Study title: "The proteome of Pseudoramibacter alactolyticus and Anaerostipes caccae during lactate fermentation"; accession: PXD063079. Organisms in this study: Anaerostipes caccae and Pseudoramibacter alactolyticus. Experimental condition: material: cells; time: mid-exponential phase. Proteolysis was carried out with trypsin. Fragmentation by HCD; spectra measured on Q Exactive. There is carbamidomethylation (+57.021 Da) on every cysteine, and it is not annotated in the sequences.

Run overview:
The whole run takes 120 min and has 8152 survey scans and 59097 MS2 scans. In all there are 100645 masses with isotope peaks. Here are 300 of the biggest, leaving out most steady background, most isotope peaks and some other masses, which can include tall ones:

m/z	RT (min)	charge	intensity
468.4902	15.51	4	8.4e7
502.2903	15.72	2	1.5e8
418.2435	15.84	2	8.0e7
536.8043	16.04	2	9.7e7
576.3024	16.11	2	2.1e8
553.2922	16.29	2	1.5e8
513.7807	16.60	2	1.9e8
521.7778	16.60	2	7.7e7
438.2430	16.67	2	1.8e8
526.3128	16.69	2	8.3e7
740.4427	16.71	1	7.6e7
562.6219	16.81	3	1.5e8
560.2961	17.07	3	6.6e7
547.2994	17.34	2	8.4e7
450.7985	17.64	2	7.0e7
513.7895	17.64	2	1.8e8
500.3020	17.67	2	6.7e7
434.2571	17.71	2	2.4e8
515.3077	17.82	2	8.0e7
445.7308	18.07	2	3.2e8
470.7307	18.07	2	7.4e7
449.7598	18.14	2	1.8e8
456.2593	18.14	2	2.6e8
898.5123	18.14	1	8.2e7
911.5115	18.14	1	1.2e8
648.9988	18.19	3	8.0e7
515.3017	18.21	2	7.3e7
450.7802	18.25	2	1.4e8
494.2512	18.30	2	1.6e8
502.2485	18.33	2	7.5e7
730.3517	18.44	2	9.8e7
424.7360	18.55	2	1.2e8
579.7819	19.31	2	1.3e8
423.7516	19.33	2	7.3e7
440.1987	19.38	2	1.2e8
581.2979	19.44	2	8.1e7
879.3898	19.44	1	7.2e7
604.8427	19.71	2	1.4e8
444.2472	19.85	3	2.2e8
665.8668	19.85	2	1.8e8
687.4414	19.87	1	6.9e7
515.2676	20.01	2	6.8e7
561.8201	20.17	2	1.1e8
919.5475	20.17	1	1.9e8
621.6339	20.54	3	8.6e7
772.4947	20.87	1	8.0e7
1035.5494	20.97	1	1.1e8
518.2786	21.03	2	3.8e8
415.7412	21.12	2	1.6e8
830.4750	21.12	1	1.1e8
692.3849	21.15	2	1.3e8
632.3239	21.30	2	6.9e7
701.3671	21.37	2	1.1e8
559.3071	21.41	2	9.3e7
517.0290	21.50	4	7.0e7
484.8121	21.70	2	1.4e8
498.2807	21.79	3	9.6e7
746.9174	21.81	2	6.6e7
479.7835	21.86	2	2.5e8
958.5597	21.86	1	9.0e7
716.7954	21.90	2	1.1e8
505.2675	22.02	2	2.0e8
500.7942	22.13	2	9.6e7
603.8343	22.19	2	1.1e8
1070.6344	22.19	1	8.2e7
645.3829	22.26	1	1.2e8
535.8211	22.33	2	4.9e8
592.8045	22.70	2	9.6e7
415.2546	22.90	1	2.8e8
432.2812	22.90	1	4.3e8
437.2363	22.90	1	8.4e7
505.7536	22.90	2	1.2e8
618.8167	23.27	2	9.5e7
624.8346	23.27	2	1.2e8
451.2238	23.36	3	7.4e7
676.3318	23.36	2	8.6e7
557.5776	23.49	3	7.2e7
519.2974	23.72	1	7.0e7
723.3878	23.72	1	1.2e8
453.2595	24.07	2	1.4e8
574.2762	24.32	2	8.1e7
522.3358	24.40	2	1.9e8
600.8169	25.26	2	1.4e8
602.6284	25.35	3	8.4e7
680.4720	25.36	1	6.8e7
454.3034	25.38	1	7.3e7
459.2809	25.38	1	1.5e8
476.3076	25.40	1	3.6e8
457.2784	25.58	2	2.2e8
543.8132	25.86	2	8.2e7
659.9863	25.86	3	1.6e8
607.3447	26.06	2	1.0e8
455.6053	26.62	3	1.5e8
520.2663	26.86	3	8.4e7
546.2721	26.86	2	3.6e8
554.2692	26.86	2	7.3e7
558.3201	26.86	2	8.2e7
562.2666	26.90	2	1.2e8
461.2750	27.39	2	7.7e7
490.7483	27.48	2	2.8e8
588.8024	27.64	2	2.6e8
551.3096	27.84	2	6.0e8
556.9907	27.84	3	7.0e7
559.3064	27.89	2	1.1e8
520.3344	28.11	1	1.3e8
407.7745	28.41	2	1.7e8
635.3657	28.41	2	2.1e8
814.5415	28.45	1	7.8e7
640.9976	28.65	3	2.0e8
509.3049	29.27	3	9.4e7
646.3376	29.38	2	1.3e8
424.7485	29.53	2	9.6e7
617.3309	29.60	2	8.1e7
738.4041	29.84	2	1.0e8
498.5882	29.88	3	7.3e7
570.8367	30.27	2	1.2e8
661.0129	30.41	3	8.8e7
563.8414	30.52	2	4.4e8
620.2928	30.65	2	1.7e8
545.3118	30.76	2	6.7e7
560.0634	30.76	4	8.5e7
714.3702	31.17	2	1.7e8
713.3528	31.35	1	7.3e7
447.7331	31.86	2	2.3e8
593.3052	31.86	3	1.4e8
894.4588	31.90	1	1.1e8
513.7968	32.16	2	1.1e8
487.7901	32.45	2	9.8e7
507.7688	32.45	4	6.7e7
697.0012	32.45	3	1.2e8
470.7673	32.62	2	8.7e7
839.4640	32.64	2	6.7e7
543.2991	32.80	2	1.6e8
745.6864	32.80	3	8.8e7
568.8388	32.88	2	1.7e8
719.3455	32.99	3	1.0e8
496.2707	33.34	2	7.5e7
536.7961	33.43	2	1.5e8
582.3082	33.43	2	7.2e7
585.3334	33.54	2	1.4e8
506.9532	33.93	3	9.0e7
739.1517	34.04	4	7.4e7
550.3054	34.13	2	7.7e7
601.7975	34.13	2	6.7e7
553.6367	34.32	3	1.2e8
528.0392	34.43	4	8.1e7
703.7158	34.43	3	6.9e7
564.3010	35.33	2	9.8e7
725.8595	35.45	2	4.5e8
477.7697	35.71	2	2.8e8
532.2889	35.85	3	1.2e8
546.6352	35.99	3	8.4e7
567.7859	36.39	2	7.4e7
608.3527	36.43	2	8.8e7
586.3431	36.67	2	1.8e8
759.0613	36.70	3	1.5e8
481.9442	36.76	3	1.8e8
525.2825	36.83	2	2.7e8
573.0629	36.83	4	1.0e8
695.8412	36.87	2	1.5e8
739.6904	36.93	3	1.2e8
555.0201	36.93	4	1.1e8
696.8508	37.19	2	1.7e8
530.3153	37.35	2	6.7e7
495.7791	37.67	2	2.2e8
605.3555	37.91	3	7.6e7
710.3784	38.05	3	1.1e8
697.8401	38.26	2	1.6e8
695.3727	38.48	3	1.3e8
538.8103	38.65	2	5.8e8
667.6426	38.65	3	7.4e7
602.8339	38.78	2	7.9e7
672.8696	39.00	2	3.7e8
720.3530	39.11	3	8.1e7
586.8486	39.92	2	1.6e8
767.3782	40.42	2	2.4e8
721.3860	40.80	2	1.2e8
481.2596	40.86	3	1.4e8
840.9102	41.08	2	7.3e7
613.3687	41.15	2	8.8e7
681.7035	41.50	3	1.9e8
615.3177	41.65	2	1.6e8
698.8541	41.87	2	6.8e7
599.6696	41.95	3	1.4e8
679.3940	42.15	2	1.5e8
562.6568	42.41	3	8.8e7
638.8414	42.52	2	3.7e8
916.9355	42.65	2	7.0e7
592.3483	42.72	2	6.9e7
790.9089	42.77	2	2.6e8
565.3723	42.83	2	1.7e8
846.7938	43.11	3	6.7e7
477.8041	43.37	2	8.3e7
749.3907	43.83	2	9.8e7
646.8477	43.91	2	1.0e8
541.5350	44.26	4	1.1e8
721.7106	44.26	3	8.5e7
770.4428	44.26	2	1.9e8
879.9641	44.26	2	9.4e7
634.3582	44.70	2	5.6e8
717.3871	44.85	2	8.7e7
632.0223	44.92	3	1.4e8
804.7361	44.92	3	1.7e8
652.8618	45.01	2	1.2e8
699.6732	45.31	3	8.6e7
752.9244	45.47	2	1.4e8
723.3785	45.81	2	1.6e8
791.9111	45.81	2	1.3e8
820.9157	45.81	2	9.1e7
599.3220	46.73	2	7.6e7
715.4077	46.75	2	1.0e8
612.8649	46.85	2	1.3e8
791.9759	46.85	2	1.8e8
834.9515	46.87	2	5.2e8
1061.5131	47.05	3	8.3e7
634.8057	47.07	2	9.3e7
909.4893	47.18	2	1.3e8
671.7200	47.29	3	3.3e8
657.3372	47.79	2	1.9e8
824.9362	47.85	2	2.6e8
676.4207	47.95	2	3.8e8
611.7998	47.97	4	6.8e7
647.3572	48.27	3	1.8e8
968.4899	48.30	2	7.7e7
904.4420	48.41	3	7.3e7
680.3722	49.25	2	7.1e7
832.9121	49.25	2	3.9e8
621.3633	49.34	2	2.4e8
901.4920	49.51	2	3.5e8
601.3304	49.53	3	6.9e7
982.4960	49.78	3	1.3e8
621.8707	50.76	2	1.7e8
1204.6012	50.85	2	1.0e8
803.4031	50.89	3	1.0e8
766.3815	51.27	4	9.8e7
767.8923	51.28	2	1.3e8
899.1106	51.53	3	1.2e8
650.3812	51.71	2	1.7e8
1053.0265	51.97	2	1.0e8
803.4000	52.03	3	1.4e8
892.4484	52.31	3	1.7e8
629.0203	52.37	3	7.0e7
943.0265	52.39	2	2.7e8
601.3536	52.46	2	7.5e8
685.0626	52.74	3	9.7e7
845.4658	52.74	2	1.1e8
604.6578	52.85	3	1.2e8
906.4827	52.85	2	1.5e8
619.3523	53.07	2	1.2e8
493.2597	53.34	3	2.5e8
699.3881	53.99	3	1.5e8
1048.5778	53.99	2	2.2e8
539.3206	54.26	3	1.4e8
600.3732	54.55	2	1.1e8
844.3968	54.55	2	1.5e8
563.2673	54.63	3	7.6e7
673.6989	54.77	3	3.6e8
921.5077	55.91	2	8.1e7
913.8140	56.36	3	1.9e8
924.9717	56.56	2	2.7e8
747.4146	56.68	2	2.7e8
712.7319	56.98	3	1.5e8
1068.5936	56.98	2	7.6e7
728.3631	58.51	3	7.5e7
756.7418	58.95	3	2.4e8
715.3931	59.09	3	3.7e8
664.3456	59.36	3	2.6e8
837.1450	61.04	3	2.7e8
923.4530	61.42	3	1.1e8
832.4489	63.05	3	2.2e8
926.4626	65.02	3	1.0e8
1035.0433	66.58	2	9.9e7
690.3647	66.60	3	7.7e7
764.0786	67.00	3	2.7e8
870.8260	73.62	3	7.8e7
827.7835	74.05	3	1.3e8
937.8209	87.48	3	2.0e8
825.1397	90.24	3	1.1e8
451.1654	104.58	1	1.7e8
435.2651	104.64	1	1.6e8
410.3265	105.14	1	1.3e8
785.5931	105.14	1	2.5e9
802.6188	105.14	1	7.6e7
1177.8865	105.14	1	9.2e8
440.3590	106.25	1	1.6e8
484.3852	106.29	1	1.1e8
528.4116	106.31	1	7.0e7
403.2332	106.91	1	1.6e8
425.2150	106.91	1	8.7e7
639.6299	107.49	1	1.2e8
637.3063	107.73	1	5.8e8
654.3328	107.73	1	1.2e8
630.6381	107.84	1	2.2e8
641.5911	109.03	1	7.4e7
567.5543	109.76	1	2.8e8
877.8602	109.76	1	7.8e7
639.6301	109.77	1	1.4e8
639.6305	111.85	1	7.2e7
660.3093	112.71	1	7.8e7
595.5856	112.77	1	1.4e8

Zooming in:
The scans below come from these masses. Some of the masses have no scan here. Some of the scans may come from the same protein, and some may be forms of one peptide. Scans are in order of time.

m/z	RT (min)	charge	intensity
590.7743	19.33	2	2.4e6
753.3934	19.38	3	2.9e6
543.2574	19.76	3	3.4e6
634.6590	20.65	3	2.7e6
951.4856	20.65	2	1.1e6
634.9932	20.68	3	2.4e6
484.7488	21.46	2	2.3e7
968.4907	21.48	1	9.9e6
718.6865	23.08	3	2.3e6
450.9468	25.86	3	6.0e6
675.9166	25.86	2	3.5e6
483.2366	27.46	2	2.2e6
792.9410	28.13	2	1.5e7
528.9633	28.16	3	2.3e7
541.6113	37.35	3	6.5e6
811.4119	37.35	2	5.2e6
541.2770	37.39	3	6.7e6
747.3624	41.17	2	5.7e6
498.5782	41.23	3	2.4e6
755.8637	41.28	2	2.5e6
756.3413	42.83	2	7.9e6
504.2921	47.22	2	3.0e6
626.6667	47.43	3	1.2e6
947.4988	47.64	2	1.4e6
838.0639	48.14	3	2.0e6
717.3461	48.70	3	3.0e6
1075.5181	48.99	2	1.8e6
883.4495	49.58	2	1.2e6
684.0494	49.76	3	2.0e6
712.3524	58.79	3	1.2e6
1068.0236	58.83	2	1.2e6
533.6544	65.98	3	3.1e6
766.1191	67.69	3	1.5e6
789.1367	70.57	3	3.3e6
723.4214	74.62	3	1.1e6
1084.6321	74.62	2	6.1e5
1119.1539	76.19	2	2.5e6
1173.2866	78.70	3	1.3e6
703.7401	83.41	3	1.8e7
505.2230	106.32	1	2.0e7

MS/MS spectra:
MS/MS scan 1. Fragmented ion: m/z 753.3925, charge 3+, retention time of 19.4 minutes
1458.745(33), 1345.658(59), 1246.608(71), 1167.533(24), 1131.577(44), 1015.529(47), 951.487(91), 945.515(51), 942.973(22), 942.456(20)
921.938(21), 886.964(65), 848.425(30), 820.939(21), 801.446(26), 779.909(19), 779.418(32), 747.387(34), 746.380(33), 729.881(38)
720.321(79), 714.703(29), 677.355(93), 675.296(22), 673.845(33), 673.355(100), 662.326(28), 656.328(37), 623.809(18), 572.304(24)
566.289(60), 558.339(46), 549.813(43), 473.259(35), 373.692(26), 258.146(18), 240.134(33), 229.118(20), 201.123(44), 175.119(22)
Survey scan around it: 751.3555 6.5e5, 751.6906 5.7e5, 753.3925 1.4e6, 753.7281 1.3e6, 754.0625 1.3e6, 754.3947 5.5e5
Top hit: VEKENTVIVDGEGSKDAIQAR
ID confidence: 99%
Fragment matches: [(673.355, "y6"), (677.355, "y19^3"), (951.487, "y18^2"), (1246.608, "y12"), (886.964, "y17^2"), (566.289, "y11^2"), (1345.658, "y13"), (945.515, "y9"), (1015.529, "y19^2"), (558.339, "y5"), (1131.577, "y11"), (201.123, "a2"), (729.881, "y14^2"), (656.328, "y6-NH3"), (473.259, "y9^2"), (747.387, "prec-H2O^3"), (1458.745, "y14"), (240.134, "internal EK-H2O"), (779.418, "y15^2"), (801.446, "y7"), (175.119, "y1"), (942.973, "b18^2"), (820.939, "y16-H2O^2"), (229.118, "b2"), (623.809, "y12^2"), (258.146, "internal EK")]

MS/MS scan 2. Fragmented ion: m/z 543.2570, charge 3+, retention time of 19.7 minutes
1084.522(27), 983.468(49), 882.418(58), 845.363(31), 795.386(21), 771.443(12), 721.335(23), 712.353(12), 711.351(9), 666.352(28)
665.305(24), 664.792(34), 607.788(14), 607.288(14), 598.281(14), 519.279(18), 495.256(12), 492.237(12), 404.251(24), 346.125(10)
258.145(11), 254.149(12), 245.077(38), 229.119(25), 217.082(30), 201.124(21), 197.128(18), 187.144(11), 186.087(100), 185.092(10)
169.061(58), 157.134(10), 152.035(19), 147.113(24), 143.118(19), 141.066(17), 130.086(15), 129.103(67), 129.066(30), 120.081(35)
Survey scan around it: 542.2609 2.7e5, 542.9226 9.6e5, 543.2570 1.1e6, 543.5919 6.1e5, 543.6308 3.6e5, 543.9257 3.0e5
Top hit: GQLDETTSEFDKEK via the M+1 peak
ID confidence: 99%
Fragment matches: [(186.087, "b2"), (129.103, "y1-H2O"), (169.061, "b2-NH3"), (882.418, "y7"), (983.468, "y8"), (245.077, "internal DE"), (120.081, "imm. F"), (664.792, "y11^2"), (217.082, "internal SE"), (666.352, "y5"), (1084.522, "y9"), (229.119, "internal LD"), (404.251, "y3"), (147.113, "y1"), (721.335, "y12^2"), (201.124, "internal LD-CO"), (795.386, "y6"), (519.279, "y4"), (130.086, "y1-NH3"), (598.281, "y10-H2O^2"), (607.788, "y10^2 isotope"), (607.288, "y10^2"), (492.237, "y8^2"), (258.145, "y2-H2O"), (346.125, "internal DET")]

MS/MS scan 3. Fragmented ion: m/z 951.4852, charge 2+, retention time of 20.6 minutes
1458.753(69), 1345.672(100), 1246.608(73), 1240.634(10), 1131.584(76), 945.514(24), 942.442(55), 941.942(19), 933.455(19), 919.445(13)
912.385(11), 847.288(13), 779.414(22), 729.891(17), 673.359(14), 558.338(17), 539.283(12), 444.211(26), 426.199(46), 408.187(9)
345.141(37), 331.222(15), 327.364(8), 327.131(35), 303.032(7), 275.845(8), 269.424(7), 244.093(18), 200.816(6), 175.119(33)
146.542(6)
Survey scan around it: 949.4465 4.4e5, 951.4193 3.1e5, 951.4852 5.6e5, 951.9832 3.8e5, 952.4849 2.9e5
Compared with scan 1, this peptide measures about 356.20 Da lighter. The peaks in common include scan 1's y6, y9, y11, y12, y13, y14, y14^2 and y15^2.
Top hit: ENTVIVDGEGSKDAIQAR
ID confidence: 99%
Fragment matches: [(1345.672, "y13"), (1131.584, "y11"), (1246.608, "y12"), (1458.753, "y14"), (426.199, "b4-H2O"), (345.141, "b3"), (327.131, "b3-H2O"), (175.119, "y1"), (444.211, "b4"), (945.514, "y9"), (779.414, "y15^2"), (244.093, "b2"), (558.338, "y5"), (729.891, "y14^2"), (673.359, "y6"), (539.283, "b5-H2O")]

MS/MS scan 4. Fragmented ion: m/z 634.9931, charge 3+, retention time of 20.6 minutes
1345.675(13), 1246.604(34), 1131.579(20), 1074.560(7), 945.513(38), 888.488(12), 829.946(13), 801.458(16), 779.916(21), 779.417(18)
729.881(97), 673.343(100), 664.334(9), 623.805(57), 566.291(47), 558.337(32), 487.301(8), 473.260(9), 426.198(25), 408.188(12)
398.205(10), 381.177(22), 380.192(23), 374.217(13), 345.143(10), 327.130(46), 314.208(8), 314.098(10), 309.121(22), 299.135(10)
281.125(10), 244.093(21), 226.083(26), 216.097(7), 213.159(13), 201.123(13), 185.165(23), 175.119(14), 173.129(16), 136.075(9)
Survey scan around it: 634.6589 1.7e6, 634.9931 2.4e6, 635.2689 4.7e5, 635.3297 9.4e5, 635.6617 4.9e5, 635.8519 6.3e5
Top hit: ENTVIVDGEGSKDAIQAR via the M+1 peak
ID confidence: 99%
Fragment matches: [(673.343, "y13^2"), (729.881, "y14^2"), (623.805, "y12^2"), (566.291, "y11^2"), (327.130, "b3-H2O"), (945.513, "y9"), (1246.604, "y12"), (558.337, "y5"), (226.083, "b2-H2O"), (426.198, "b4-H2O"), (185.165, "internal VI-CO"), (244.093, "b2"), (779.916, "y15^2 isotope"), (1131.579, "y11"), (779.417, "y15^2"), (173.129, "internal TV-CO"), (801.458, "y7"), (175.119, "y1"), (213.159, "internal VI"), (201.123, "internal TV"), (1345.675, "y13"), (829.946, "y16^2"), (374.217, "y3"), (888.488, "y8"), (345.143, "b3"), (473.260, "y9^2"), (664.334, "y13-H2O^2"), (487.301, "y4"), (314.208, "internal TVI"), (216.097, "a2"), (1074.560, "y10")]

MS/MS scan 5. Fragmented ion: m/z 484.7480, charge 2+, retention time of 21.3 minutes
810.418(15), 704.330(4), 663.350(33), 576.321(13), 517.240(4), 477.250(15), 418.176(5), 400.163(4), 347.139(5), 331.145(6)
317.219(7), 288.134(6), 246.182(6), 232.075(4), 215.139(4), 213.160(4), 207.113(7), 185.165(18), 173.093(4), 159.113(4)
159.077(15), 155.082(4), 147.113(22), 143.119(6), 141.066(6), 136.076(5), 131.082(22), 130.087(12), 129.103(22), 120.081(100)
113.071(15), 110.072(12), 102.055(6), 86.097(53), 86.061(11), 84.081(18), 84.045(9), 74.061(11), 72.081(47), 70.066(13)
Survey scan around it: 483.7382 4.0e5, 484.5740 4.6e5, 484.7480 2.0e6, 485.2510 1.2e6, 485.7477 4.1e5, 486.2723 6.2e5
Top hit: GTFSVCAVK
ID confidence: 99%
Fragment matches: [(120.081, "imm. F"), (72.081, "imm. V"), (663.350, "y6"), (147.113, "y1"), (131.082, "a2"), (129.103, "y1-H2O"), (84.081, "imm. K-NH3"), (477.250, "y4"), (810.418, "y7"), (159.077, "b2"), (576.321, "y5"), (130.087, "y1-NH3"), (74.061, "imm. T"), (317.219, "y3"), (141.066, "b2-H2O"), (246.182, "y2"), (331.145, "internal VCA"), (288.134, "b3-H2O"), (347.139, "internal SVC"), (418.176, "internal SVCA"), (232.075, "internal CA")]

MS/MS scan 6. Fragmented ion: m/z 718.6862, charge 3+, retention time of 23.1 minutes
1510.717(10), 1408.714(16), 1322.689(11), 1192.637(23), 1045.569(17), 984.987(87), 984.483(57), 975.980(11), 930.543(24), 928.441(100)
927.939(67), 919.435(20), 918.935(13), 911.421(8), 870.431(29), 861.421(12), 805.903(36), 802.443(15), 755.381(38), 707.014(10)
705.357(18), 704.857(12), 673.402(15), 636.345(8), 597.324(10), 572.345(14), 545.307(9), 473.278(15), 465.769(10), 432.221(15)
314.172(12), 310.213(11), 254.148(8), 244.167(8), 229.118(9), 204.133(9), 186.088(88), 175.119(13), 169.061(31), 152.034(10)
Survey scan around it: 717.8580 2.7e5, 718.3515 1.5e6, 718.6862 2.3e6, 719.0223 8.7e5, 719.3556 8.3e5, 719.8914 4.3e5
Top hit: GQLDETTSEFDKEKLQER via the M+1 peak
ID confidence: 99%
Fragment matches: [(928.441, "y15^2 isotope"), (186.088, "b2"), (984.987, "y16^2 isotope"), (927.939, "y15^2"), (984.483, "y16^2"), (755.381, "y12^2"), (805.903, "y13^2"), (169.061, "b2-NH3"), (870.431, "y14^2"), (930.543, "y7"), (1192.637, "y9"), (919.435, "y15-NH3^2"), (705.357, "y11^2 isotope"), (1045.569, "y8"), (1408.714, "y11"), (432.221, "y3"), (802.443, "y6"), (673.402, "y5"), (918.935, "y15-H2O^2"), (175.119, "y1"), (861.421, "b15^2"), (704.857, "y11^2"), (975.980, "y16-NH3^2"), (465.769, "y7^2"), (229.118, "internal LD"), (545.307, "y4")]

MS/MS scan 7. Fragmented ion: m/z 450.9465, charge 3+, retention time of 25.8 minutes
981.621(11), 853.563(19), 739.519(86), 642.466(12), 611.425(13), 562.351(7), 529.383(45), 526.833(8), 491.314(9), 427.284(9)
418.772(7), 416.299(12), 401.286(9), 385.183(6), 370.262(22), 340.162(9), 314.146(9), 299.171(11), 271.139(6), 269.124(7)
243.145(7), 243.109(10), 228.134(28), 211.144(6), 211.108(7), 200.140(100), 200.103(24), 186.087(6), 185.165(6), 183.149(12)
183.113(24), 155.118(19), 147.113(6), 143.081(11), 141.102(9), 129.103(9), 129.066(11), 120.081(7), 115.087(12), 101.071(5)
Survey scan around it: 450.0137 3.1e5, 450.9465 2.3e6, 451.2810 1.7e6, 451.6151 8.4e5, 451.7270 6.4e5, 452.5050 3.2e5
Top hit: NLAAGANPIILRK
ID confidence: 99%
Fragment matches: [(200.140, "a2"), (739.519, "y6"), (529.383, "y4"), (228.134, "b2"), (200.103, "internal AAG"), (370.262, "y6^2"), (853.563, "y7"), (416.299, "y3"), (115.087, "internal AA-CO"), (183.149, "internal PI-CO"), (642.466, "y5"), (129.066, "internal AG"), (143.081, "internal AA"), (981.621, "y9"), (299.171, "b3"), (243.109, "internal GAN"), (340.162, "internal GANP"), (129.103, "y1-H2O"), (491.314, "y9^2"), (427.284, "y7^2"), (314.146, "internal AGAN"), (526.833, "y10^2"), (418.772, "y7-NH3^2"), (562.351, "y11^2"), (211.108, "b2-NH3"), (186.087, "internal AN"), (147.113, "y1"), (271.139, "internal AAGA"), (211.144, "internal PI"), (101.071, "internal AG-CO")]

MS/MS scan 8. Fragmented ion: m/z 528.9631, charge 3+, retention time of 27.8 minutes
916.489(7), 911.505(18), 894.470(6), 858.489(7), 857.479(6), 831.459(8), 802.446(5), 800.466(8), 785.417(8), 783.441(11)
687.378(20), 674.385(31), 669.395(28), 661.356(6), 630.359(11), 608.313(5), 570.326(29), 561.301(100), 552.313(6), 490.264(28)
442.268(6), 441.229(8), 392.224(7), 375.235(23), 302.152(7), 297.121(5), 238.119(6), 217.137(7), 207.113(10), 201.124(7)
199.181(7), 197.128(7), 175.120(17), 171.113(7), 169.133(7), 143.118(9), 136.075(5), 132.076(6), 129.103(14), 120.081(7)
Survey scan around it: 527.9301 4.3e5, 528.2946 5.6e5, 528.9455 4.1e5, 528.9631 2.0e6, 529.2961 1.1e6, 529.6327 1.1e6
Top hit: KALEAGVNQLADTVR
ID confidence: 99%
Fragment matches: [(561.301, "y5"), (674.385, "y6"), (570.326, "b6"), (490.264, "y4"), (669.395, "b7"), (375.235, "y3"), (911.505, "b9"), (175.120, "y1"), (783.441, "b8"), (785.417, "y7-NH3"), (392.224, "b8^2"), (201.124, "internal TV"), (916.489, "y8"), (552.313, "b6-H2O"), (442.268, "b4"), (894.470, "b9-NH3"), (802.446, "y7")]

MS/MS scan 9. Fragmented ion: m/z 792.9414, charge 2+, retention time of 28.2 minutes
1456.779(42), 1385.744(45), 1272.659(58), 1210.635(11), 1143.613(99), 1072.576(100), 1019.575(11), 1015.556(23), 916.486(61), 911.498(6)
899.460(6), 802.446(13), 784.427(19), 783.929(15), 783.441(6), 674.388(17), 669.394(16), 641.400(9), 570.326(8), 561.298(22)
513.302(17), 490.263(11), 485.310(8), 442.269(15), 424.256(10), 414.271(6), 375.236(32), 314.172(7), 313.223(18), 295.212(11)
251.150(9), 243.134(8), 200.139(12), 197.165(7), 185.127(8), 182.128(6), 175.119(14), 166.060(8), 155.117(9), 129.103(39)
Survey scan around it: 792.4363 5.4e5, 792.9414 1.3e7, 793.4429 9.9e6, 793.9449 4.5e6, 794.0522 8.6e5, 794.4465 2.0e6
The same neutral mass as scan 8, in a different charge state and at about the same time. The peaks in common include scan 8's b9, y1, y3, y4, y5, y6, y7 and y8.
Top hit: KALEAGVNQLADTVR
ID confidence: 99%
Fragment matches: [(1072.576, "y10"), (1143.613, "y11"), (916.486, "y8"), (1272.659, "y12"), (1385.744, "y13"), (1456.779, "y14"), (375.236, "y3"), (1015.556, "y9"), (561.298, "y5"), (784.427, "prec-NH3^2"), (313.223, "b3"), (513.302, "b5"), (674.388, "y6"), (669.394, "b7"), (442.269, "b4"), (783.929, "prec-H2O^2"), (175.119, "y1"), (802.446, "y7"), (200.139, "b2"), (490.263, "y4"), (295.212, "b3-H2O"), (1210.635, "b12"), (424.256, "b4-H2O"), (641.400, "a7"), (243.134, "internal LE"), (485.310, "a5"), (570.326, "b6"), (185.127, "internal AL"), (314.172, "internal ALE"), (911.498, "b9"), (182.128, "b2-H2O"), (783.441, "b8"), (414.271, "a4"), (899.460, "y8-NH3")]

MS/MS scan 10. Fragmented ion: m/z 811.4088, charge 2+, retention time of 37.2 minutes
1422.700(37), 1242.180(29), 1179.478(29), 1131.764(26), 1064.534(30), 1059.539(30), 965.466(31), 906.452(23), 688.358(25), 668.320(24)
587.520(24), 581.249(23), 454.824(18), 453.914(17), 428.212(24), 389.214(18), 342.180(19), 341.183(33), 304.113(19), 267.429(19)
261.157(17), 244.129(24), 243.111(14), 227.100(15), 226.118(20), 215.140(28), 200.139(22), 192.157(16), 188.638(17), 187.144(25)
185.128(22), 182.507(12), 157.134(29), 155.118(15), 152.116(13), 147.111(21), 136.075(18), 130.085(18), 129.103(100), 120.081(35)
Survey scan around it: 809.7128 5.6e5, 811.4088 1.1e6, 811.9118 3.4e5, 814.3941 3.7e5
Top hit: KATDAAVEAIAEMSSK
ID confidence: 90%
Fragment matches: [(129.103, "y1-H2O"), (1422.700, "y14"), (965.466, "y9"), (1064.534, "y10"), (581.249, "y5"), (200.139, "b2"), (147.111, "y1"), (130.085, "y1-NH3")]

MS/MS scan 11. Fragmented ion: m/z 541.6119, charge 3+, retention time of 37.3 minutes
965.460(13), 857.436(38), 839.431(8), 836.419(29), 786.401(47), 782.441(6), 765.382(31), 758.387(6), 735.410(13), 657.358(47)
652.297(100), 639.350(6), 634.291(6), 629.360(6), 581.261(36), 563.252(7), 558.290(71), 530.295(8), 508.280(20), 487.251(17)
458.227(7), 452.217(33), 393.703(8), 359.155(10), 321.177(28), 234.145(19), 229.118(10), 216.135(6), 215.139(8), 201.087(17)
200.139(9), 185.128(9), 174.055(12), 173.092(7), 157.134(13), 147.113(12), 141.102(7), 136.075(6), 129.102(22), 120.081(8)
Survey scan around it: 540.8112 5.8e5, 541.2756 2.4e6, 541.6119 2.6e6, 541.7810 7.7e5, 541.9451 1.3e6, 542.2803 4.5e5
Top hit: KATDAAVEAIAEMSSK via the M+1 peak
ID confidence: 99%
Fragment matches: [(652.297, "y6"), (558.290, "b6"), (786.401, "b8"), (657.358, "b7"), (857.436, "b9"), (581.261, "y5"), (452.217, "y4"), (765.382, "y7"), (836.419, "y8"), (321.177, "y3"), (129.102, "y1-H2O"), (234.145, "y2"), (201.087, "internal EA"), (487.251, "b5"), (965.460, "y9"), (157.134, "internal AI-CO"), (147.113, "y1"), (229.118, "internal VE"), (359.155, "internal ATDA"), (200.139, "b2"), (185.128, "internal AI"), (393.703, "b8^2"), (839.431, "b9-H2O"), (530.295, "a6"), (173.092, "internal AT"), (563.252, "y5-H2O"), (639.350, "b7-H2O"), (634.291, "y6-H2O"), (216.135, "y2-H2O"), (629.360, "a7")]

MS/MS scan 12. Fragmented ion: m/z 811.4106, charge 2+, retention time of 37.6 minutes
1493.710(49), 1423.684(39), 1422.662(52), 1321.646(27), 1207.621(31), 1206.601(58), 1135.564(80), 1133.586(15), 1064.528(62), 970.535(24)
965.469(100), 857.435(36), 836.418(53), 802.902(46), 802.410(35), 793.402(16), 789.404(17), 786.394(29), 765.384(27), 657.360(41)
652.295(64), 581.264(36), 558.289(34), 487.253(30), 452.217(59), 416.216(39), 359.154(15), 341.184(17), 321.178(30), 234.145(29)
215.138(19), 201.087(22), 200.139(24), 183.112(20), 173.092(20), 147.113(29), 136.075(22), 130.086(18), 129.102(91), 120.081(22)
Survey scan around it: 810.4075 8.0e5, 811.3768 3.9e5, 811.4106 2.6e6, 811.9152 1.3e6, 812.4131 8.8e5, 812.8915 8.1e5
Same precursor as scan 10 and at about the same time. Recurring here: scan 10's b2, y1, y9 and y10.
Top hit: KATDAAVEAIAEMSSK
ID confidence: 99%
Fragment matches: [(965.469, "y9"), (129.102, "y1-H2O"), (1135.564, "y11"), (652.295, "y6"), (1064.528, "y10"), (452.217, "y4"), (1206.601, "y12"), (836.418, "y8"), (1422.662, "y14"), (1493.710, "y15"), (802.902, "prec-NH3^2"), (657.360, "b7"), (416.216, "b4"), (581.264, "y5"), (857.435, "b9"), (802.410, "prec-H2O^2"), (558.289, "b6"), (487.253, "b5"), (321.178, "y3"), (234.145, "y2"), (147.113, "y1"), (786.394, "b8"), (1321.646, "y13"), (765.384, "y7"), (970.535, "b10"), (200.139, "b2"), (201.087, "internal EA"), (173.092, "internal AT"), (183.112, "b2-NH3"), (130.086, "y1-NH3"), (359.154, "internal ATDA")]

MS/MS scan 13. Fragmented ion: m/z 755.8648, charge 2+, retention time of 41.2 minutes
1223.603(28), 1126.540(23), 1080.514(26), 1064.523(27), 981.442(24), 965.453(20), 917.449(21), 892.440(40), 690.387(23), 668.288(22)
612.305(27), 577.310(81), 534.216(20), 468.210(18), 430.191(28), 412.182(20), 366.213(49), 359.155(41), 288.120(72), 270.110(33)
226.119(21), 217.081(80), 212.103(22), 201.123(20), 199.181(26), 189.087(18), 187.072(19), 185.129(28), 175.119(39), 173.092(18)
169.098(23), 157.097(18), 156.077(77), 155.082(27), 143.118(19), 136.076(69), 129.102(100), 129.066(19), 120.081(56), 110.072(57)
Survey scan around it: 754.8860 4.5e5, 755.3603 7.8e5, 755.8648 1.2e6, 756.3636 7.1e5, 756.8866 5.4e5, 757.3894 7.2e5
Top hit: ATDAAVEAIAEM[+15.9949]SSK via the M+1 peak
ID confidence: 99%
Fragment matches: [(129.102, "y1-H2O"), (288.120, "b3"), (359.155, "b4"), (270.110, "b3-H2O"), (430.191, "b5"), (155.082, "b2-H2O"), (1080.514, "y10"), (981.442, "y9"), (668.288, "y6"), (917.449, "y9-CH4SO"), (412.182, "b5-H2O"), (468.210, "y4"), (173.092, "b2")]

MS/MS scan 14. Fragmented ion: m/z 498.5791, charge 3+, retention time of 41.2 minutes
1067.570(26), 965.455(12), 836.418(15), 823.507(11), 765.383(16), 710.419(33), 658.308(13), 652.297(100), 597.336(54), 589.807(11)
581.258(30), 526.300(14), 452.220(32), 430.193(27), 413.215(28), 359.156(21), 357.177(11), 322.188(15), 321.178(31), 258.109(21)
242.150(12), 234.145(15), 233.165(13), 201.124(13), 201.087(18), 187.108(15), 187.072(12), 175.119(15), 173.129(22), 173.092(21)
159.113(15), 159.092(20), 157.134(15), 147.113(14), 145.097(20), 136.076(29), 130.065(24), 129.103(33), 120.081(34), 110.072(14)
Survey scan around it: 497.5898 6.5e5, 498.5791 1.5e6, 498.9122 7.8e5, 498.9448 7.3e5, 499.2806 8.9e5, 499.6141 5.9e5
Relative to scan 10, the neutral mass is about 128.09 Da lighter. Shared peaks include scan 10's y1, y5 and y9.
Top hit: ATDAAVEAIAEMSSK
ID confidence: 99%
Fragment matches: [(652.297, "y6"), (129.103, "y1-H2O"), (452.220, "y4"), (321.178, "y3"), (581.258, "y5"), (430.193, "b5"), (173.092, "b2"), (359.156, "b4"), (258.109, "internal DAA"), (145.097, "a2"), (201.087, "internal EA"), (765.383, "y7"), (234.145, "y2"), (836.418, "y8"), (147.113, "y1"), (658.308, "b7"), (187.072, "internal DA"), (242.150, "internal AAV"), (965.455, "y9"), (357.177, "internal DAAV")]
Probably co-isolated: VSLQDELIALHEK (3+), giving b2 187.108, y3 413.215, y4 526.300, y5 597.336, y6 710.419, y7 823.507, y9 1067.570

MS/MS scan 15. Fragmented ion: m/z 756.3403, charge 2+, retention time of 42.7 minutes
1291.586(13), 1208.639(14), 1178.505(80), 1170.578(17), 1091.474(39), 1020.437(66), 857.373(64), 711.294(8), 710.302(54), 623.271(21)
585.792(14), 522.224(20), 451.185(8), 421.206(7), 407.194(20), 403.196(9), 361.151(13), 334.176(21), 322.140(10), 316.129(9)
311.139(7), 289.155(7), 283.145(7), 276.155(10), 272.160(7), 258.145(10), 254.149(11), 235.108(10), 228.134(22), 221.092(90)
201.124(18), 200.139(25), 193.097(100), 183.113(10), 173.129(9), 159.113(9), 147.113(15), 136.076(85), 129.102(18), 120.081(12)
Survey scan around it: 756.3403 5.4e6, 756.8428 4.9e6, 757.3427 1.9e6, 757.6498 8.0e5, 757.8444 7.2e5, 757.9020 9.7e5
Top hit: GYLSAYFSTDMEK
ID confidence: 99%
Fragment matches: [(193.097, "a2"), (221.092, "b2"), (136.076, "imm. Y"), (1178.505, "y10"), (1020.437, "y8"), (857.373, "y7"), (710.302, "y6"), (1091.474, "y9"), (623.271, "y5"), (334.176, "b3"), (407.194, "y3"), (522.224, "y4"), (201.124, "internal LS"), (129.102, "y1-H2O"), (147.113, "y1"), (1291.586, "y11"), (120.081, "imm. F"), (254.149, "internal LSA-H2O"), (258.145, "y2-H2O"), (276.155, "y2"), (235.108, "internal AY"), (183.113, "internal LS-H2O"), (322.140, "internal SAY"), (173.129, "internal LS-CO"), (403.196, "b4-H2O"), (451.185, "internal FSTD"), (283.145, "internal YF-CO"), (272.160, "internal LSA"), (421.206, "b4"), (311.139, "internal YF")]

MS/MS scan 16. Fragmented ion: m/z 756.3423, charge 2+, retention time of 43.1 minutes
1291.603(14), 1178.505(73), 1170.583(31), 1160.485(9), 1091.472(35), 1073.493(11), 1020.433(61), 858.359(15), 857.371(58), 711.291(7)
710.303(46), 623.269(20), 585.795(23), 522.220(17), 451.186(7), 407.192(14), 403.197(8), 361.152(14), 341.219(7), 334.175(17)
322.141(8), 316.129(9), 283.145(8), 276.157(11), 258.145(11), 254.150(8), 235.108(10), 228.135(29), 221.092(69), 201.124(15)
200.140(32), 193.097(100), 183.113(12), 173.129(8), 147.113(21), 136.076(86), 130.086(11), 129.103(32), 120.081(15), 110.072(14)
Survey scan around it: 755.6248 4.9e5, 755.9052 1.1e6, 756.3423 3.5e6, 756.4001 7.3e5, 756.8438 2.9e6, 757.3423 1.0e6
Same precursor as scan 15 and at about the same time. The peaks in common include that scan's y3, y4, y5, y6, y7, y8, y9 and y10.
Top hit: GYLSAYFSTDMEK
ID confidence: 99%
Fragment matches: [(193.097, "a2"), (136.076, "imm. Y"), (1178.505, "y10"), (221.092, "b2"), (1020.433, "y8"), (857.371, "y7"), (710.303, "y6"), (1091.472, "y9"), (129.103, "y1-H2O"), (147.113, "y1"), (623.269, "y5"), (334.175, "b3"), (522.220, "y4"), (120.081, "imm. F"), (201.124, "internal LS"), (407.192, "y3"), (183.113, "internal LS-H2O"), (130.086, "y1-NH3"), (258.145, "y2-H2O"), (276.157, "y2"), (235.108, "internal AY"), (1160.485, "y10-H2O"), (173.129, "internal LS-CO"), (403.197, "b4-H2O"), (322.141, "internal SAY"), (451.186, "internal FSTD")]

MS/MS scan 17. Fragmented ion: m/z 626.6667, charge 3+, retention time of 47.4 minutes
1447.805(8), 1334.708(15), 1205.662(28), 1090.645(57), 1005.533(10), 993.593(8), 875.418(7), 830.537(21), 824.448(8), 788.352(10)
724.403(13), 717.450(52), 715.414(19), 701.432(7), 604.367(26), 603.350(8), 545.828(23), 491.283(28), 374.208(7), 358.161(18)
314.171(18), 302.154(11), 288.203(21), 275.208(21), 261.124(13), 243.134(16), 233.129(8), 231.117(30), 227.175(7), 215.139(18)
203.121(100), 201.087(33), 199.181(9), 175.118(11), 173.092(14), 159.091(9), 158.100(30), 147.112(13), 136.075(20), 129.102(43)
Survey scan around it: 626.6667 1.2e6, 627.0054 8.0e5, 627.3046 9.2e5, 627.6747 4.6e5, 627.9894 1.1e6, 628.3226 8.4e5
Top hit: MVAELEDPYILITDKK
ID confidence: 90%
Fragment matches: [(203.121, "a2"), (1090.645, "y9"), (717.450, "y6"), (129.102, "y1-H2O"), (201.087, "internal AE"), (231.117, "b2"), (1205.662, "y10"), (491.283, "y4"), (604.367, "y5"), (545.828, "y9^2"), (275.208, "y2"), (830.537, "y7"), (136.075, "imm. Y"), (215.139, "internal IT"), (358.161, "internal LED"), (314.171, "internal AEL"), (243.134, "internal EL"), (1334.708, "y11"), (173.092, "internal AE-CO"), (724.403, "y12^2"), (261.124, "internal PY"), (147.112, "y1"), (302.154, "b3"), (788.352, "b7"), (199.181, "internal IL-CO"), (603.350, "y10^2"), (993.593, "y8"), (1447.805, "y12"), (824.448, "y14^2"), (233.129, "internal PY-CO"), (374.208, "internal PYI"), (227.175, "internal IL")]

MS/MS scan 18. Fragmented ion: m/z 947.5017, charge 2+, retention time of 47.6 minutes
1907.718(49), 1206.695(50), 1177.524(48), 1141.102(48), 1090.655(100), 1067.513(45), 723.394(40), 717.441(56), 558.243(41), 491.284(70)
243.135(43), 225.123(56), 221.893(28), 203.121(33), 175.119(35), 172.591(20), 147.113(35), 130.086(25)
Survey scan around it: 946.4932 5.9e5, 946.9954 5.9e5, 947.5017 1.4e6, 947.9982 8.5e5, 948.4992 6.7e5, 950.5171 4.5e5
Compared with scan 17, the neutral mass is about 16.01 Da heavier. Recurring here: scan 17's y1, y4, y6 and y9.
Top hit: M[+15.9949]VAELEDPYILITDKK
ID confidence: 90%
Fragment matches: [(1090.655, "y9"), (491.284, "y4"), (717.441, "y6"), (225.123, "internal EL-H2O"), (1177.524, "b10"), (243.135, "internal EL"), (147.113, "y1"), (130.086, "y1-NH3")]

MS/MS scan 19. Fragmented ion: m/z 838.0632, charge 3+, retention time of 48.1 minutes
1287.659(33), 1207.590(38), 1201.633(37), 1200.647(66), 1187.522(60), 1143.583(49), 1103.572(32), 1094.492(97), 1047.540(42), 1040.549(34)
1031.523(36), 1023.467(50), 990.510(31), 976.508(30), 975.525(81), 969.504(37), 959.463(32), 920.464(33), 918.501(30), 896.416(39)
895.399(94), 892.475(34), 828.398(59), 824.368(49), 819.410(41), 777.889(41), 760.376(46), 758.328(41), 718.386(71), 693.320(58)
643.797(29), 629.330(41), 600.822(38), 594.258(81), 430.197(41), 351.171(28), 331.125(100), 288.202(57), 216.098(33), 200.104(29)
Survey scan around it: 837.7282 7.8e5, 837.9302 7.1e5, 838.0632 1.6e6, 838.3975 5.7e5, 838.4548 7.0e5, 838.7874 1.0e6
Top hit: TNDVAGDGTTTATVLAQAMVNEGM[+15.9949]K via the M+1 peak
ID confidence: 90%
Fragment matches: [(331.125, "b3"), (1094.492, "y10"), (895.399, "y8"), (594.258, "y5"), (1187.522, "b13-H2O"), (693.320, "y6"), (1023.467, "y9"), (1143.583, "y11-CH4SO"), (824.368, "y7"), (430.197, "b4"), (629.330, "y6-CH4SO"), (1207.590, "y11"), (216.098, "b2"), (959.463, "y9-CH4SO"), (351.171, "y3")]

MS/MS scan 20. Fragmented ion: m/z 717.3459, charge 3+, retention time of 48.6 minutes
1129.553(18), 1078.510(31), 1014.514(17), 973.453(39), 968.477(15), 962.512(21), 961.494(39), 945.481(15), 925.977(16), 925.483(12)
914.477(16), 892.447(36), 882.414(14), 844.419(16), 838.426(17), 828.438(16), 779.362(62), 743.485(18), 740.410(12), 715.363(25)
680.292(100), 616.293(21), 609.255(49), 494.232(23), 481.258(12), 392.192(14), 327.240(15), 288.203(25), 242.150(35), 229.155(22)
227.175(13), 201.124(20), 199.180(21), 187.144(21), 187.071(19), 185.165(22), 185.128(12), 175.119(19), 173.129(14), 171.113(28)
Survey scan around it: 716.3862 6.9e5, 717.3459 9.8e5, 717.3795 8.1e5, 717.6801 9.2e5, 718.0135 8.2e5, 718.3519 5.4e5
Top hit: VAAISASDEEVGELVADAM[+15.9949]EK
ID confidence: 99%
Fragment matches: [(680.292, "y6"), (779.362, "y7"), (609.255, "y5"), (973.453, "b10"), (892.447, "y8"), (242.150, "b3"), (1078.510, "y10"), (171.113, "b2"), (715.363, "b8"), (494.232, "y4"), (616.293, "y6-CH4SO"), (201.124, "internal IS"), (187.071, "internal GE"), (1129.553, "b12"), (1014.514, "y10-CH4SO"), (844.419, "b9"), (173.129, "internal IS-CO"), (185.128, "internal AI")]

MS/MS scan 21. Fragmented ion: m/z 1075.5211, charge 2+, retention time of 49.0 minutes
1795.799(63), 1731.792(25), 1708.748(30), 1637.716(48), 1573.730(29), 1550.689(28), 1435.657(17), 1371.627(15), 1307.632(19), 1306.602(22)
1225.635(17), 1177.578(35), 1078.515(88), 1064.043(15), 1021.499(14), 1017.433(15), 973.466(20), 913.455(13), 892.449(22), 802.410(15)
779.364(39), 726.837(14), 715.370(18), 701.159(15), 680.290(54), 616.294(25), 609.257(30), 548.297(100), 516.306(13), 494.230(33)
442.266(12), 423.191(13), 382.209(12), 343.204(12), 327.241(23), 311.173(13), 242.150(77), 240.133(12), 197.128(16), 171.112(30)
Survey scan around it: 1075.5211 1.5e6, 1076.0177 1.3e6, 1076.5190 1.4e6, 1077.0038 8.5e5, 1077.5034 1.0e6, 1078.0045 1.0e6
Same neutral mass as scan 20, in a different charge state and at about the same time. The peaks in common include scan 20's b8, b10, y4, y5, y6, y7, y8 and y10.
Top hit: VAAISASDEEVGELVADAM[+15.9949]EK
ID confidence: 90%
Fragment matches: [(1078.515, "y10"), (242.150, "b3"), (1795.799, "y17"), (680.290, "y6"), (1637.716, "y15"), (779.364, "y7"), (1177.578, "y11"), (494.230, "y4"), (171.112, "b2"), (1708.748, "y16"), (609.257, "y5"), (1573.730, "y15-CH4SO"), (1550.689, "y14"), (1731.792, "y17-CH4SO"), (616.294, "y6-CH4SO"), (1306.602, "y12"), (892.449, "y8"), (973.466, "b10"), (715.370, "b8"), (1435.657, "y13"), (1021.499, "y9"), (423.191, "y3"), (442.266, "b5")]

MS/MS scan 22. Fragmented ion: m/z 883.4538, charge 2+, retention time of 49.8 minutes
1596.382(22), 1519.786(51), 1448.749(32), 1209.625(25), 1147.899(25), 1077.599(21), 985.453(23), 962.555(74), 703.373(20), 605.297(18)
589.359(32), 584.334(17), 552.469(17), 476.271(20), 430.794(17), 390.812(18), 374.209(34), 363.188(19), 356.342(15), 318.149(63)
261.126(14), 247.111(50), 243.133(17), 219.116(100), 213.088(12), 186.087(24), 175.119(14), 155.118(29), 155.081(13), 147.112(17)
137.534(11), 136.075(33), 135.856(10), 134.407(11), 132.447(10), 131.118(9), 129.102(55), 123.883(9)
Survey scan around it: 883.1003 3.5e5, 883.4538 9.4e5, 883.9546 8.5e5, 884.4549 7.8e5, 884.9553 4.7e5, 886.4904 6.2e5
Compared with scan 18, this peptide measures about 128.10 Da lighter. The peaks in common include that scan's y1. Shifted by that mass: that scan's y4 to 363.188 (y3 here), y6 to 589.359 (y5 here), y9 to 962.555 (y8 here).
Top hit: M[+15.9949]VAELEDPYILITDK
ID confidence: 99%
Fragment matches: [(219.116, "a2"), (962.555, "y8"), (318.149, "b3"), (129.102, "y1-H2O"), (1519.786, "y13"), (247.111, "b2"), (374.209, "internal PYI"), (136.075, "imm. Y"), (589.359, "y5"), (1448.749, "y12"), (476.271, "y4"), (363.188, "y3"), (243.133, "internal EL"), (147.112, "y1"), (213.088, "internal DP")]

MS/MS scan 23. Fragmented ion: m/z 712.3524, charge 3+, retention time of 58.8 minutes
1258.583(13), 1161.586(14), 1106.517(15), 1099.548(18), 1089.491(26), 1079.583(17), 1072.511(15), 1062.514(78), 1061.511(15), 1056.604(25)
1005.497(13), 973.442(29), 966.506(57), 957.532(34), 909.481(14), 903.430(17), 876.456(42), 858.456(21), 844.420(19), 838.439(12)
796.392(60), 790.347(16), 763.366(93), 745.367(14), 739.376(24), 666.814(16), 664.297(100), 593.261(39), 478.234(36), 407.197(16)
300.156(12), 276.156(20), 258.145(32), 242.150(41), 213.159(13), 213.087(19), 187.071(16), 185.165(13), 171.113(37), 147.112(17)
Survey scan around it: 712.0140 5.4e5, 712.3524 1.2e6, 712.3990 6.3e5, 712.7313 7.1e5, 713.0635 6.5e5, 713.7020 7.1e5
Top hit: VAAISASDEEVGELVADAMEK via the M+1 peak
ID confidence: 99%
Fragment matches: [(664.297, "y6"), (763.366, "y7"), (1062.514, "y10"), (876.456, "y8"), (242.150, "b3"), (593.261, "y5"), (171.113, "b2"), (478.234, "y4"), (258.145, "y2-H2O"), (973.442, "b10"), (276.156, "y2"), (147.112, "y1"), (187.071, "internal GE"), (407.197, "y3"), (1072.511, "b11"), (1161.586, "y11"), (1005.497, "y9"), (213.159, "internal LV"), (1258.583, "b13"), (185.165, "internal LV-CO"), (300.156, "internal GEL")]

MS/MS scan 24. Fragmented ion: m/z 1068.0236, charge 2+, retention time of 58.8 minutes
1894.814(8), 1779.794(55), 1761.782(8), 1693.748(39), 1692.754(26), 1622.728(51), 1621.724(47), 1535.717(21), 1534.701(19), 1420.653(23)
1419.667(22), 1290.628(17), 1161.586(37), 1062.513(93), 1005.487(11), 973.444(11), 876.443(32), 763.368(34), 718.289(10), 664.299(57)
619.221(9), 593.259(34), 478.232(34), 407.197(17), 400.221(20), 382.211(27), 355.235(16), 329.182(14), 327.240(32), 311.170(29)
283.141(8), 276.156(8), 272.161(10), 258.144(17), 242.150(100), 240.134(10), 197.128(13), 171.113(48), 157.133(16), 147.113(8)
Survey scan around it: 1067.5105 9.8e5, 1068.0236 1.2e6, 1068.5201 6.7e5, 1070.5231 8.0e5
Top hit: VAAISASDEEVGELVADAMEK via the M+1 peak
ID confidence: 99%
Fragment matches: [(242.150, "b3"), (1062.513, "y10"), (664.299, "y6"), (1779.794, "y17"), (1622.728, "y15 isotope"), (171.113, "b2"), (1621.724, "y15"), (1693.748, "y16 isotope"), (1161.586, "y11"), (763.368, "y7"), (478.232, "y4"), (593.259, "y5"), (327.240, "a4"), (876.443, "y8"), (1692.754, "y16"), (1419.667, "y13"), (1535.717, "y14 isotope"), (1534.701, "y14"), (258.144, "y2-H2O"), (407.197, "y3"), (1290.628, "y12"), (355.235, "b4"), (1005.487, "y9"), (973.444, "b10"), (272.161, "internal AIS"), (1761.782, "y17-H2O"), (147.113, "y1"), (276.156, "y2")]

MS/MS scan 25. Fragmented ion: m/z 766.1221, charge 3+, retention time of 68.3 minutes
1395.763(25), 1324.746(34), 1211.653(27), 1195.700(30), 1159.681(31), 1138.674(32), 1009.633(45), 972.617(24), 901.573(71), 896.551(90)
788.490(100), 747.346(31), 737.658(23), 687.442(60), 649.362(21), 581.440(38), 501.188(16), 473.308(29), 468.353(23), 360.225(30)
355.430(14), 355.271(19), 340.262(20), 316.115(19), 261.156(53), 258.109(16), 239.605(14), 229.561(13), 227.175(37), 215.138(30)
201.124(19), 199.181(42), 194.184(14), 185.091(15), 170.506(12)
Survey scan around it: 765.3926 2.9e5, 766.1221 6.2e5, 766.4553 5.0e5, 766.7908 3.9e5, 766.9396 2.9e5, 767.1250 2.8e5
Top hit: KLLIIAEDIEGEALTTLIVNK
ID confidence: 99%
Fragment matches: [(788.490, "y7"), (896.551, "b8"), (901.573, "y8"), (687.442, "y6"), (261.156, "y2"), (1009.633, "b9"), (199.181, "internal LL-CO"), (581.440, "b5"), (227.175, "internal LL"), (1324.746, "b12"), (1138.674, "b10"), (360.225, "y3"), (215.138, "internal LT"), (1195.700, "b11"), (473.308, "y4"), (1395.763, "b13"), (972.617, "y9"), (468.353, "b4"), (340.262, "internal LLI"), (316.115, "internal AED"), (355.271, "b3"), (258.109, "internal GEA")]

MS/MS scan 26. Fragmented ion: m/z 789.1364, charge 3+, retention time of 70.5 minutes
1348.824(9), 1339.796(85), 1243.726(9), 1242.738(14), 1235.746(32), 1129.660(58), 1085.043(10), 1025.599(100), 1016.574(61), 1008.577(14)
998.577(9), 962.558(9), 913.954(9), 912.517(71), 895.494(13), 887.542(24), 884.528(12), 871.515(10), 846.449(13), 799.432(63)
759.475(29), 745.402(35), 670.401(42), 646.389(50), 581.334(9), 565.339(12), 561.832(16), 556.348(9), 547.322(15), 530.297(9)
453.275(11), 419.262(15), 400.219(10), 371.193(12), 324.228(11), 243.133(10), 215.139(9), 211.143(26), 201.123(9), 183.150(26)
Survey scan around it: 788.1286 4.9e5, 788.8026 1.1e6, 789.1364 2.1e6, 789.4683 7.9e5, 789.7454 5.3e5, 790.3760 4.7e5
Top hit: KISNIQDILPILEQIVQSGKK via the M+1 peak
ID confidence: 99%
Fragment matches: [(1025.599, "b9"), (1339.796, "y12"), (912.517, "b8"), (799.432, "b7"), (1016.574, "y9"), (1129.660, "y10"), (646.389, "y6"), (670.401, "y12^2"), (1235.746, "b11"), (759.475, "y7"), (211.143, "internal LP"), (183.150, "internal LP-CO"), (887.542, "y8"), (561.832, "b10^2"), (419.262, "y4"), (547.322, "y5"), (1008.577, "b9-NH3"), (1242.738, "y11"), (895.494, "b8-NH3"), (565.339, "y10^2"), (884.528, "a8"), (371.193, "internal LEQ"), (324.228, "internal ILP"), (453.275, "internal PILE"), (400.219, "b7^2"), (243.133, "internal LE"), (1348.824, "b12"), (215.139, "internal LE-CO"), (581.334, "internal PILEQ"), (556.348, "b5"), (530.297, "y5-NH3"), (201.123, "internal IS")]

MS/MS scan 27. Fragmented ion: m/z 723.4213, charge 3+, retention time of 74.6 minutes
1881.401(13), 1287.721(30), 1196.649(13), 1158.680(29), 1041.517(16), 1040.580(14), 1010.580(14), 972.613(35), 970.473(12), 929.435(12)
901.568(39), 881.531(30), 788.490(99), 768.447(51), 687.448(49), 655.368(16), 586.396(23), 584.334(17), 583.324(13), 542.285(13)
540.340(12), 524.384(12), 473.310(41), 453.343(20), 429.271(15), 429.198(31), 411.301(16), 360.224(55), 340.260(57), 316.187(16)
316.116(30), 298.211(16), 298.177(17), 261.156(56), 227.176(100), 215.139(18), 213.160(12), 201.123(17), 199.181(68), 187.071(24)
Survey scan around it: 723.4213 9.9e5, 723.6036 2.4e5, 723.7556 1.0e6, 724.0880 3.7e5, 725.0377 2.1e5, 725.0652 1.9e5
Compared with scan 25, this peptide measures about 128.10 Da lighter. Recurring here: scan 25's y2, y3, y4, y6, y7, y8 and y9. Shifted by that mass: scan 25's b3 to 227.176 (b2 here), b5 to 453.343 (b4 here), b8 to 768.447 (b7 here), b9 to 881.531 (b8 here), b10 to 1010.580 (b9 here).
Top hit: LLIIAEDIEGEALTTLIVNK
ID confidence: 99%
Fragment matches: [(227.176, "b2"), (788.490, "y7"), (199.181, "a2"), (340.260, "b3"), (261.156, "y2"), (360.224, "y3"), (768.447, "b7"), (687.448, "y6"), (473.310, "y4"), (901.568, "y8"), (972.613, "y9"), (429.198, "internal IAED"), (881.531, "b8"), (1287.721, "y12"), (316.116, "internal AED"), (1158.680, "y11"), (187.071, "internal EG"), (586.396, "y5"), (453.343, "b4"), (215.139, "internal LT"), (298.177, "internal LTT-H2O"), (298.211, "internal IIA"), (316.187, "internal LTT"), (411.301, "internal LIIA"), (429.271, "internal LTTL"), (1010.580, "b9"), (1196.649, "b11"), (524.384, "b5"), (213.160, "internal IV")]

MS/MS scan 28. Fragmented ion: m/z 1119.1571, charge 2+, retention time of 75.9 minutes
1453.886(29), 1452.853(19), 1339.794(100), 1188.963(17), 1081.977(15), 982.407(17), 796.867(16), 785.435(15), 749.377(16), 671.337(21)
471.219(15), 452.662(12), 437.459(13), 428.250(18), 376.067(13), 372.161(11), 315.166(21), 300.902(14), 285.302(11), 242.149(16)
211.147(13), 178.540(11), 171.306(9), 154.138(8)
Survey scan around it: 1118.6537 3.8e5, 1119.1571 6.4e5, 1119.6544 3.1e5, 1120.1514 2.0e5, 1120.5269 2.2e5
Top hit: ISNIQDILPILEQIVQSGKK via the M+1 peak
ID confidence: 90%
Fragment matches: [(1339.794, "y12"), (315.166, "b3"), (671.337, "b6"), (428.250, "b4"), (471.219, "internal NIQD")]

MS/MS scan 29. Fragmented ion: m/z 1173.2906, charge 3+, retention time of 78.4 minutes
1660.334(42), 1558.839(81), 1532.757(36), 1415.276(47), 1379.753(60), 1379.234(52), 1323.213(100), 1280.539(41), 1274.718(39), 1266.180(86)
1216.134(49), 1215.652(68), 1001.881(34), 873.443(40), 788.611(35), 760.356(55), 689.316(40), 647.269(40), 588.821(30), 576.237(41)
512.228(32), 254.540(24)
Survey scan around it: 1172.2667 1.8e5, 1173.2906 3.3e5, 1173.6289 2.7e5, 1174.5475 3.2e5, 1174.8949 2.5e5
Top hit: AM[+15.9949]LEDIAILTGGTVISEEVGLDLKETTIDQLGR via the M+1 peak
ID confidence: 60%
Fragment matches: [(1266.180, "y24^2"), (1558.839, "y14"), (1215.652, "y23^2"), (760.356, "b7"), (1379.234, "y26^2"), (576.237, "b5"), (873.443, "b8"), (689.316, "b6")]

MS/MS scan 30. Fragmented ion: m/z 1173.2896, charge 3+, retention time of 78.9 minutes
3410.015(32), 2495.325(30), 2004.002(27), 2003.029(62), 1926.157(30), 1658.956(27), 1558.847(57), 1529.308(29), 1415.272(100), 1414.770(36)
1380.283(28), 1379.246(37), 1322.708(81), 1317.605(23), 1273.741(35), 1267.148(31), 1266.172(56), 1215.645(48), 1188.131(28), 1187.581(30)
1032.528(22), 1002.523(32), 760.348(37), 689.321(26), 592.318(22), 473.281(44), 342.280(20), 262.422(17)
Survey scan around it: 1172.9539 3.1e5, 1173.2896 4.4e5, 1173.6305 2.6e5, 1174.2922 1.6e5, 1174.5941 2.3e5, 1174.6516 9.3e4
Top hit: AM[+15.9949]LEDIAILTGGTVISEEVGLDLKETTIDQLGR via the M+1 peak
ID confidence: 90%
Fragment matches: [(1415.272, "y27^2 isotope"), (1322.708, "y25^2"), (2003.029, "y18"), (1558.847, "y14"), (1266.172, "y24^2"), (1215.645, "y23^2"), (473.281, "y4"), (760.348, "b7"), (1379.246, "y26^2"), (1414.770, "y27^2"), (689.321, "b6"), (1032.528, "y9")]

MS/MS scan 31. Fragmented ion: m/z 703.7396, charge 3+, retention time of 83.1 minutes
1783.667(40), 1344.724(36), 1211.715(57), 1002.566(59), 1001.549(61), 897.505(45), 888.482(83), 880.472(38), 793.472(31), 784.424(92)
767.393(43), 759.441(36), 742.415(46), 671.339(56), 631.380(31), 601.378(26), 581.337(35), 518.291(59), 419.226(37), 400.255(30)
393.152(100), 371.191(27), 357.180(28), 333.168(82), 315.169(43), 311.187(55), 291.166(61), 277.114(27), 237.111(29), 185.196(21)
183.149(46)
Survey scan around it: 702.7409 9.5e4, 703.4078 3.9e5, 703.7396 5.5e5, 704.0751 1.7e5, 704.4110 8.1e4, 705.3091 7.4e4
Top hit: ISNIQDILPILEQIVQSGK via the M+1 peak
ID confidence: 99%
Fragment matches: [(784.424, "b7"), (888.482, "y8"), (291.166, "y3"), (1001.549, "y9"), (518.291, "y5"), (1211.715, "y11"), (671.339, "b6"), (742.415, "y7-NH3"), (897.505, "b8"), (315.169, "b3"), (767.393, "b7-NH3"), (880.472, "b8-NH3"), (419.226, "y4"), (759.441, "y7"), (631.380, "y6"), (357.180, "internal IQD"), (371.191, "internal LEQ")]

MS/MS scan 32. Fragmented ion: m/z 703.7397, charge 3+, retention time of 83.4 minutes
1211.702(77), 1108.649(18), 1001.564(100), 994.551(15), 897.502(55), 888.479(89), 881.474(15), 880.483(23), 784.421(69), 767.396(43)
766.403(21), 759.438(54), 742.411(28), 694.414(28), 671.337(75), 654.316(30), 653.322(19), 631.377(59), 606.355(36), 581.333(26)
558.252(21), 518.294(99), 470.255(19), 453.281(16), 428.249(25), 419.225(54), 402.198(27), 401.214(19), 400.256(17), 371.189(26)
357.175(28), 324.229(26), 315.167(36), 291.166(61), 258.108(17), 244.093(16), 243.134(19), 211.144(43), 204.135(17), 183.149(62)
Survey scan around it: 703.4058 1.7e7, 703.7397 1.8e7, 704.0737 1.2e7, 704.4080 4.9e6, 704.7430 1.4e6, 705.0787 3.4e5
Top hit: ISNIQDILPILEQIVQSGK via the M+1 peak
ID confidence: 99%
Fragment matches: [(1001.564, "y9"), (518.294, "y5"), (888.479, "y8"), (1211.702, "y11"), (671.337, "b6"), (784.421, "b7"), (183.149, "internal LP-CO"), (291.166, "y3"), (631.377, "y6"), (897.502, "b8"), (759.438, "y7"), (419.225, "y4"), (211.144, "internal LP"), (767.396, "b7-NH3"), (315.167, "b3"), (606.355, "y11^2"), (654.316, "b6-NH3"), (357.175, "internal IQD"), (694.414, "internal PILEQI"), (742.411, "y7-NH3"), (402.198, "y4-NH3"), (581.333, "internal PILEQ"), (324.229, "internal ILP"), (428.249, "b4"), (880.483, "b8-NH3"), (766.403, "b7-H2O"), (243.134, "internal LE"), (653.322, "b6-H2O"), (401.214, "y4-H2O"), (204.135, "y2"), (258.108, "internal EQ"), (400.256, "a4"), (244.093, "internal QD"), (994.551, "b9")]

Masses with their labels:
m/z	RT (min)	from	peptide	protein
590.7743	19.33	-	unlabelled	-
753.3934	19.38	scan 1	VEKENTVIVDGEGSKDAIQAR	groL
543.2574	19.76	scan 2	GQLDETTSEFDKEK via the M+1 peak	groL
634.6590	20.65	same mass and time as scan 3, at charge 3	ENTVIVDGEGSKDAIQAR	groL
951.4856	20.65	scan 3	ENTVIVDGEGSKDAIQAR	groL
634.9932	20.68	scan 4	ENTVIVDGEGSKDAIQAR via the M+1 peak	groL
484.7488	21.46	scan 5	GTFSVCAVK	groL
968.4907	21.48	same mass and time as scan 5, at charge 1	GTFSVCAVK	groL
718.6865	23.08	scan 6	GQLDETTSEFDKEKLQER via the M+1 peak	groL
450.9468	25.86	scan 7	NLAAGANPIILRK	groL
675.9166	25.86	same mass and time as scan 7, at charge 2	NLAAGANPIILRK	groL
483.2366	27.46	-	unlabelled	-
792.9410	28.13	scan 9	KALEAGVNQLADTVR	groL
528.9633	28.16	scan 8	KALEAGVNQLADTVR	groL
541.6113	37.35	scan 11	KATDAAVEAIAEMSSK via the M+1 peak	groL
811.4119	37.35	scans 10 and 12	KATDAAVEAIAEMSSK	groL
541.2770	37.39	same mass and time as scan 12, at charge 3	KATDAAVEAIAEMSSK	groL
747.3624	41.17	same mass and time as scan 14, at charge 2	ATDAAVEAIAEMSSK	groL
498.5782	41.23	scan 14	ATDAAVEAIAEMSSK	groL
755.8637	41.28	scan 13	ATDAAVEAIAEM[+15.9949]SSK via the M+1 peak	groL
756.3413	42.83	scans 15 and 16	GYLSAYFSTDMEK	groL
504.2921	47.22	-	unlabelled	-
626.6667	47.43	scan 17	MVAELEDPYILITDKK	groL
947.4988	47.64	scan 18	M[+15.9949]VAELEDPYILITDKK	groL
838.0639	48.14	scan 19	TNDVAGDGTTTATVLAQAMVNEGM[+15.9949]K via the M+1 peak	groL
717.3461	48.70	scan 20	VAAISASDEEVGELVADAM[+15.9949]EK	groL
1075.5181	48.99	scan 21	VAAISASDEEVGELVADAM[+15.9949]EK	groL
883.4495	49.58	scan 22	M[+15.9949]VAELEDPYILITDK	groL
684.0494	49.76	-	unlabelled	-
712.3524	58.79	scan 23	VAAISASDEEVGELVADAMEK via the M+1 peak	groL
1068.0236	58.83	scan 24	VAAISASDEEVGELVADAMEK via the M+1 peak	groL
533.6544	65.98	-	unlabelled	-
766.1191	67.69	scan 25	KLLIIAEDIEGEALTTLIVNK	groL
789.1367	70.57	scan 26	KISNIQDILPILEQIVQSGKK via the M+1 peak	groL
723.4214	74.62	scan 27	LLIIAEDIEGEALTTLIVNK	groL
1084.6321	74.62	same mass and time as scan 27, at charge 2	LLIIAEDIEGEALTTLIVNK	groL
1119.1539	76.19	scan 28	ISNIQDILPILEQIVQSGKK via the M+1 peak	groL
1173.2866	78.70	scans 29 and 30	AM[+15.9949]LEDIAILTGGTVISEEVGLDLKETTIDQLGR via the M+1 peak	groL
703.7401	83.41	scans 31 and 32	ISNIQDILPILEQIVQSGK via the M+1 peak	groL
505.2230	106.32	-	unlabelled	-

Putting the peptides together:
- Scans 1, 2, 3, 4, 5, 6, 7, 8, 9, 10, 11, 12, 13, 14, 15, 16, 17, 18, 19, 20, 21, 22, 23, 24, 25, 26, 27, 28, 30, 31 and 32: 20 peptides of Chaperonin GroEL (groL, B0MGN8, Anaerostipes caccae). These scans cover residues 13-27, 80-117, 121-136, 146-166, 196-264, 267-275, 285-317, 323-343 and 349-366 of its 542 residues. Scan 29 may belong here too.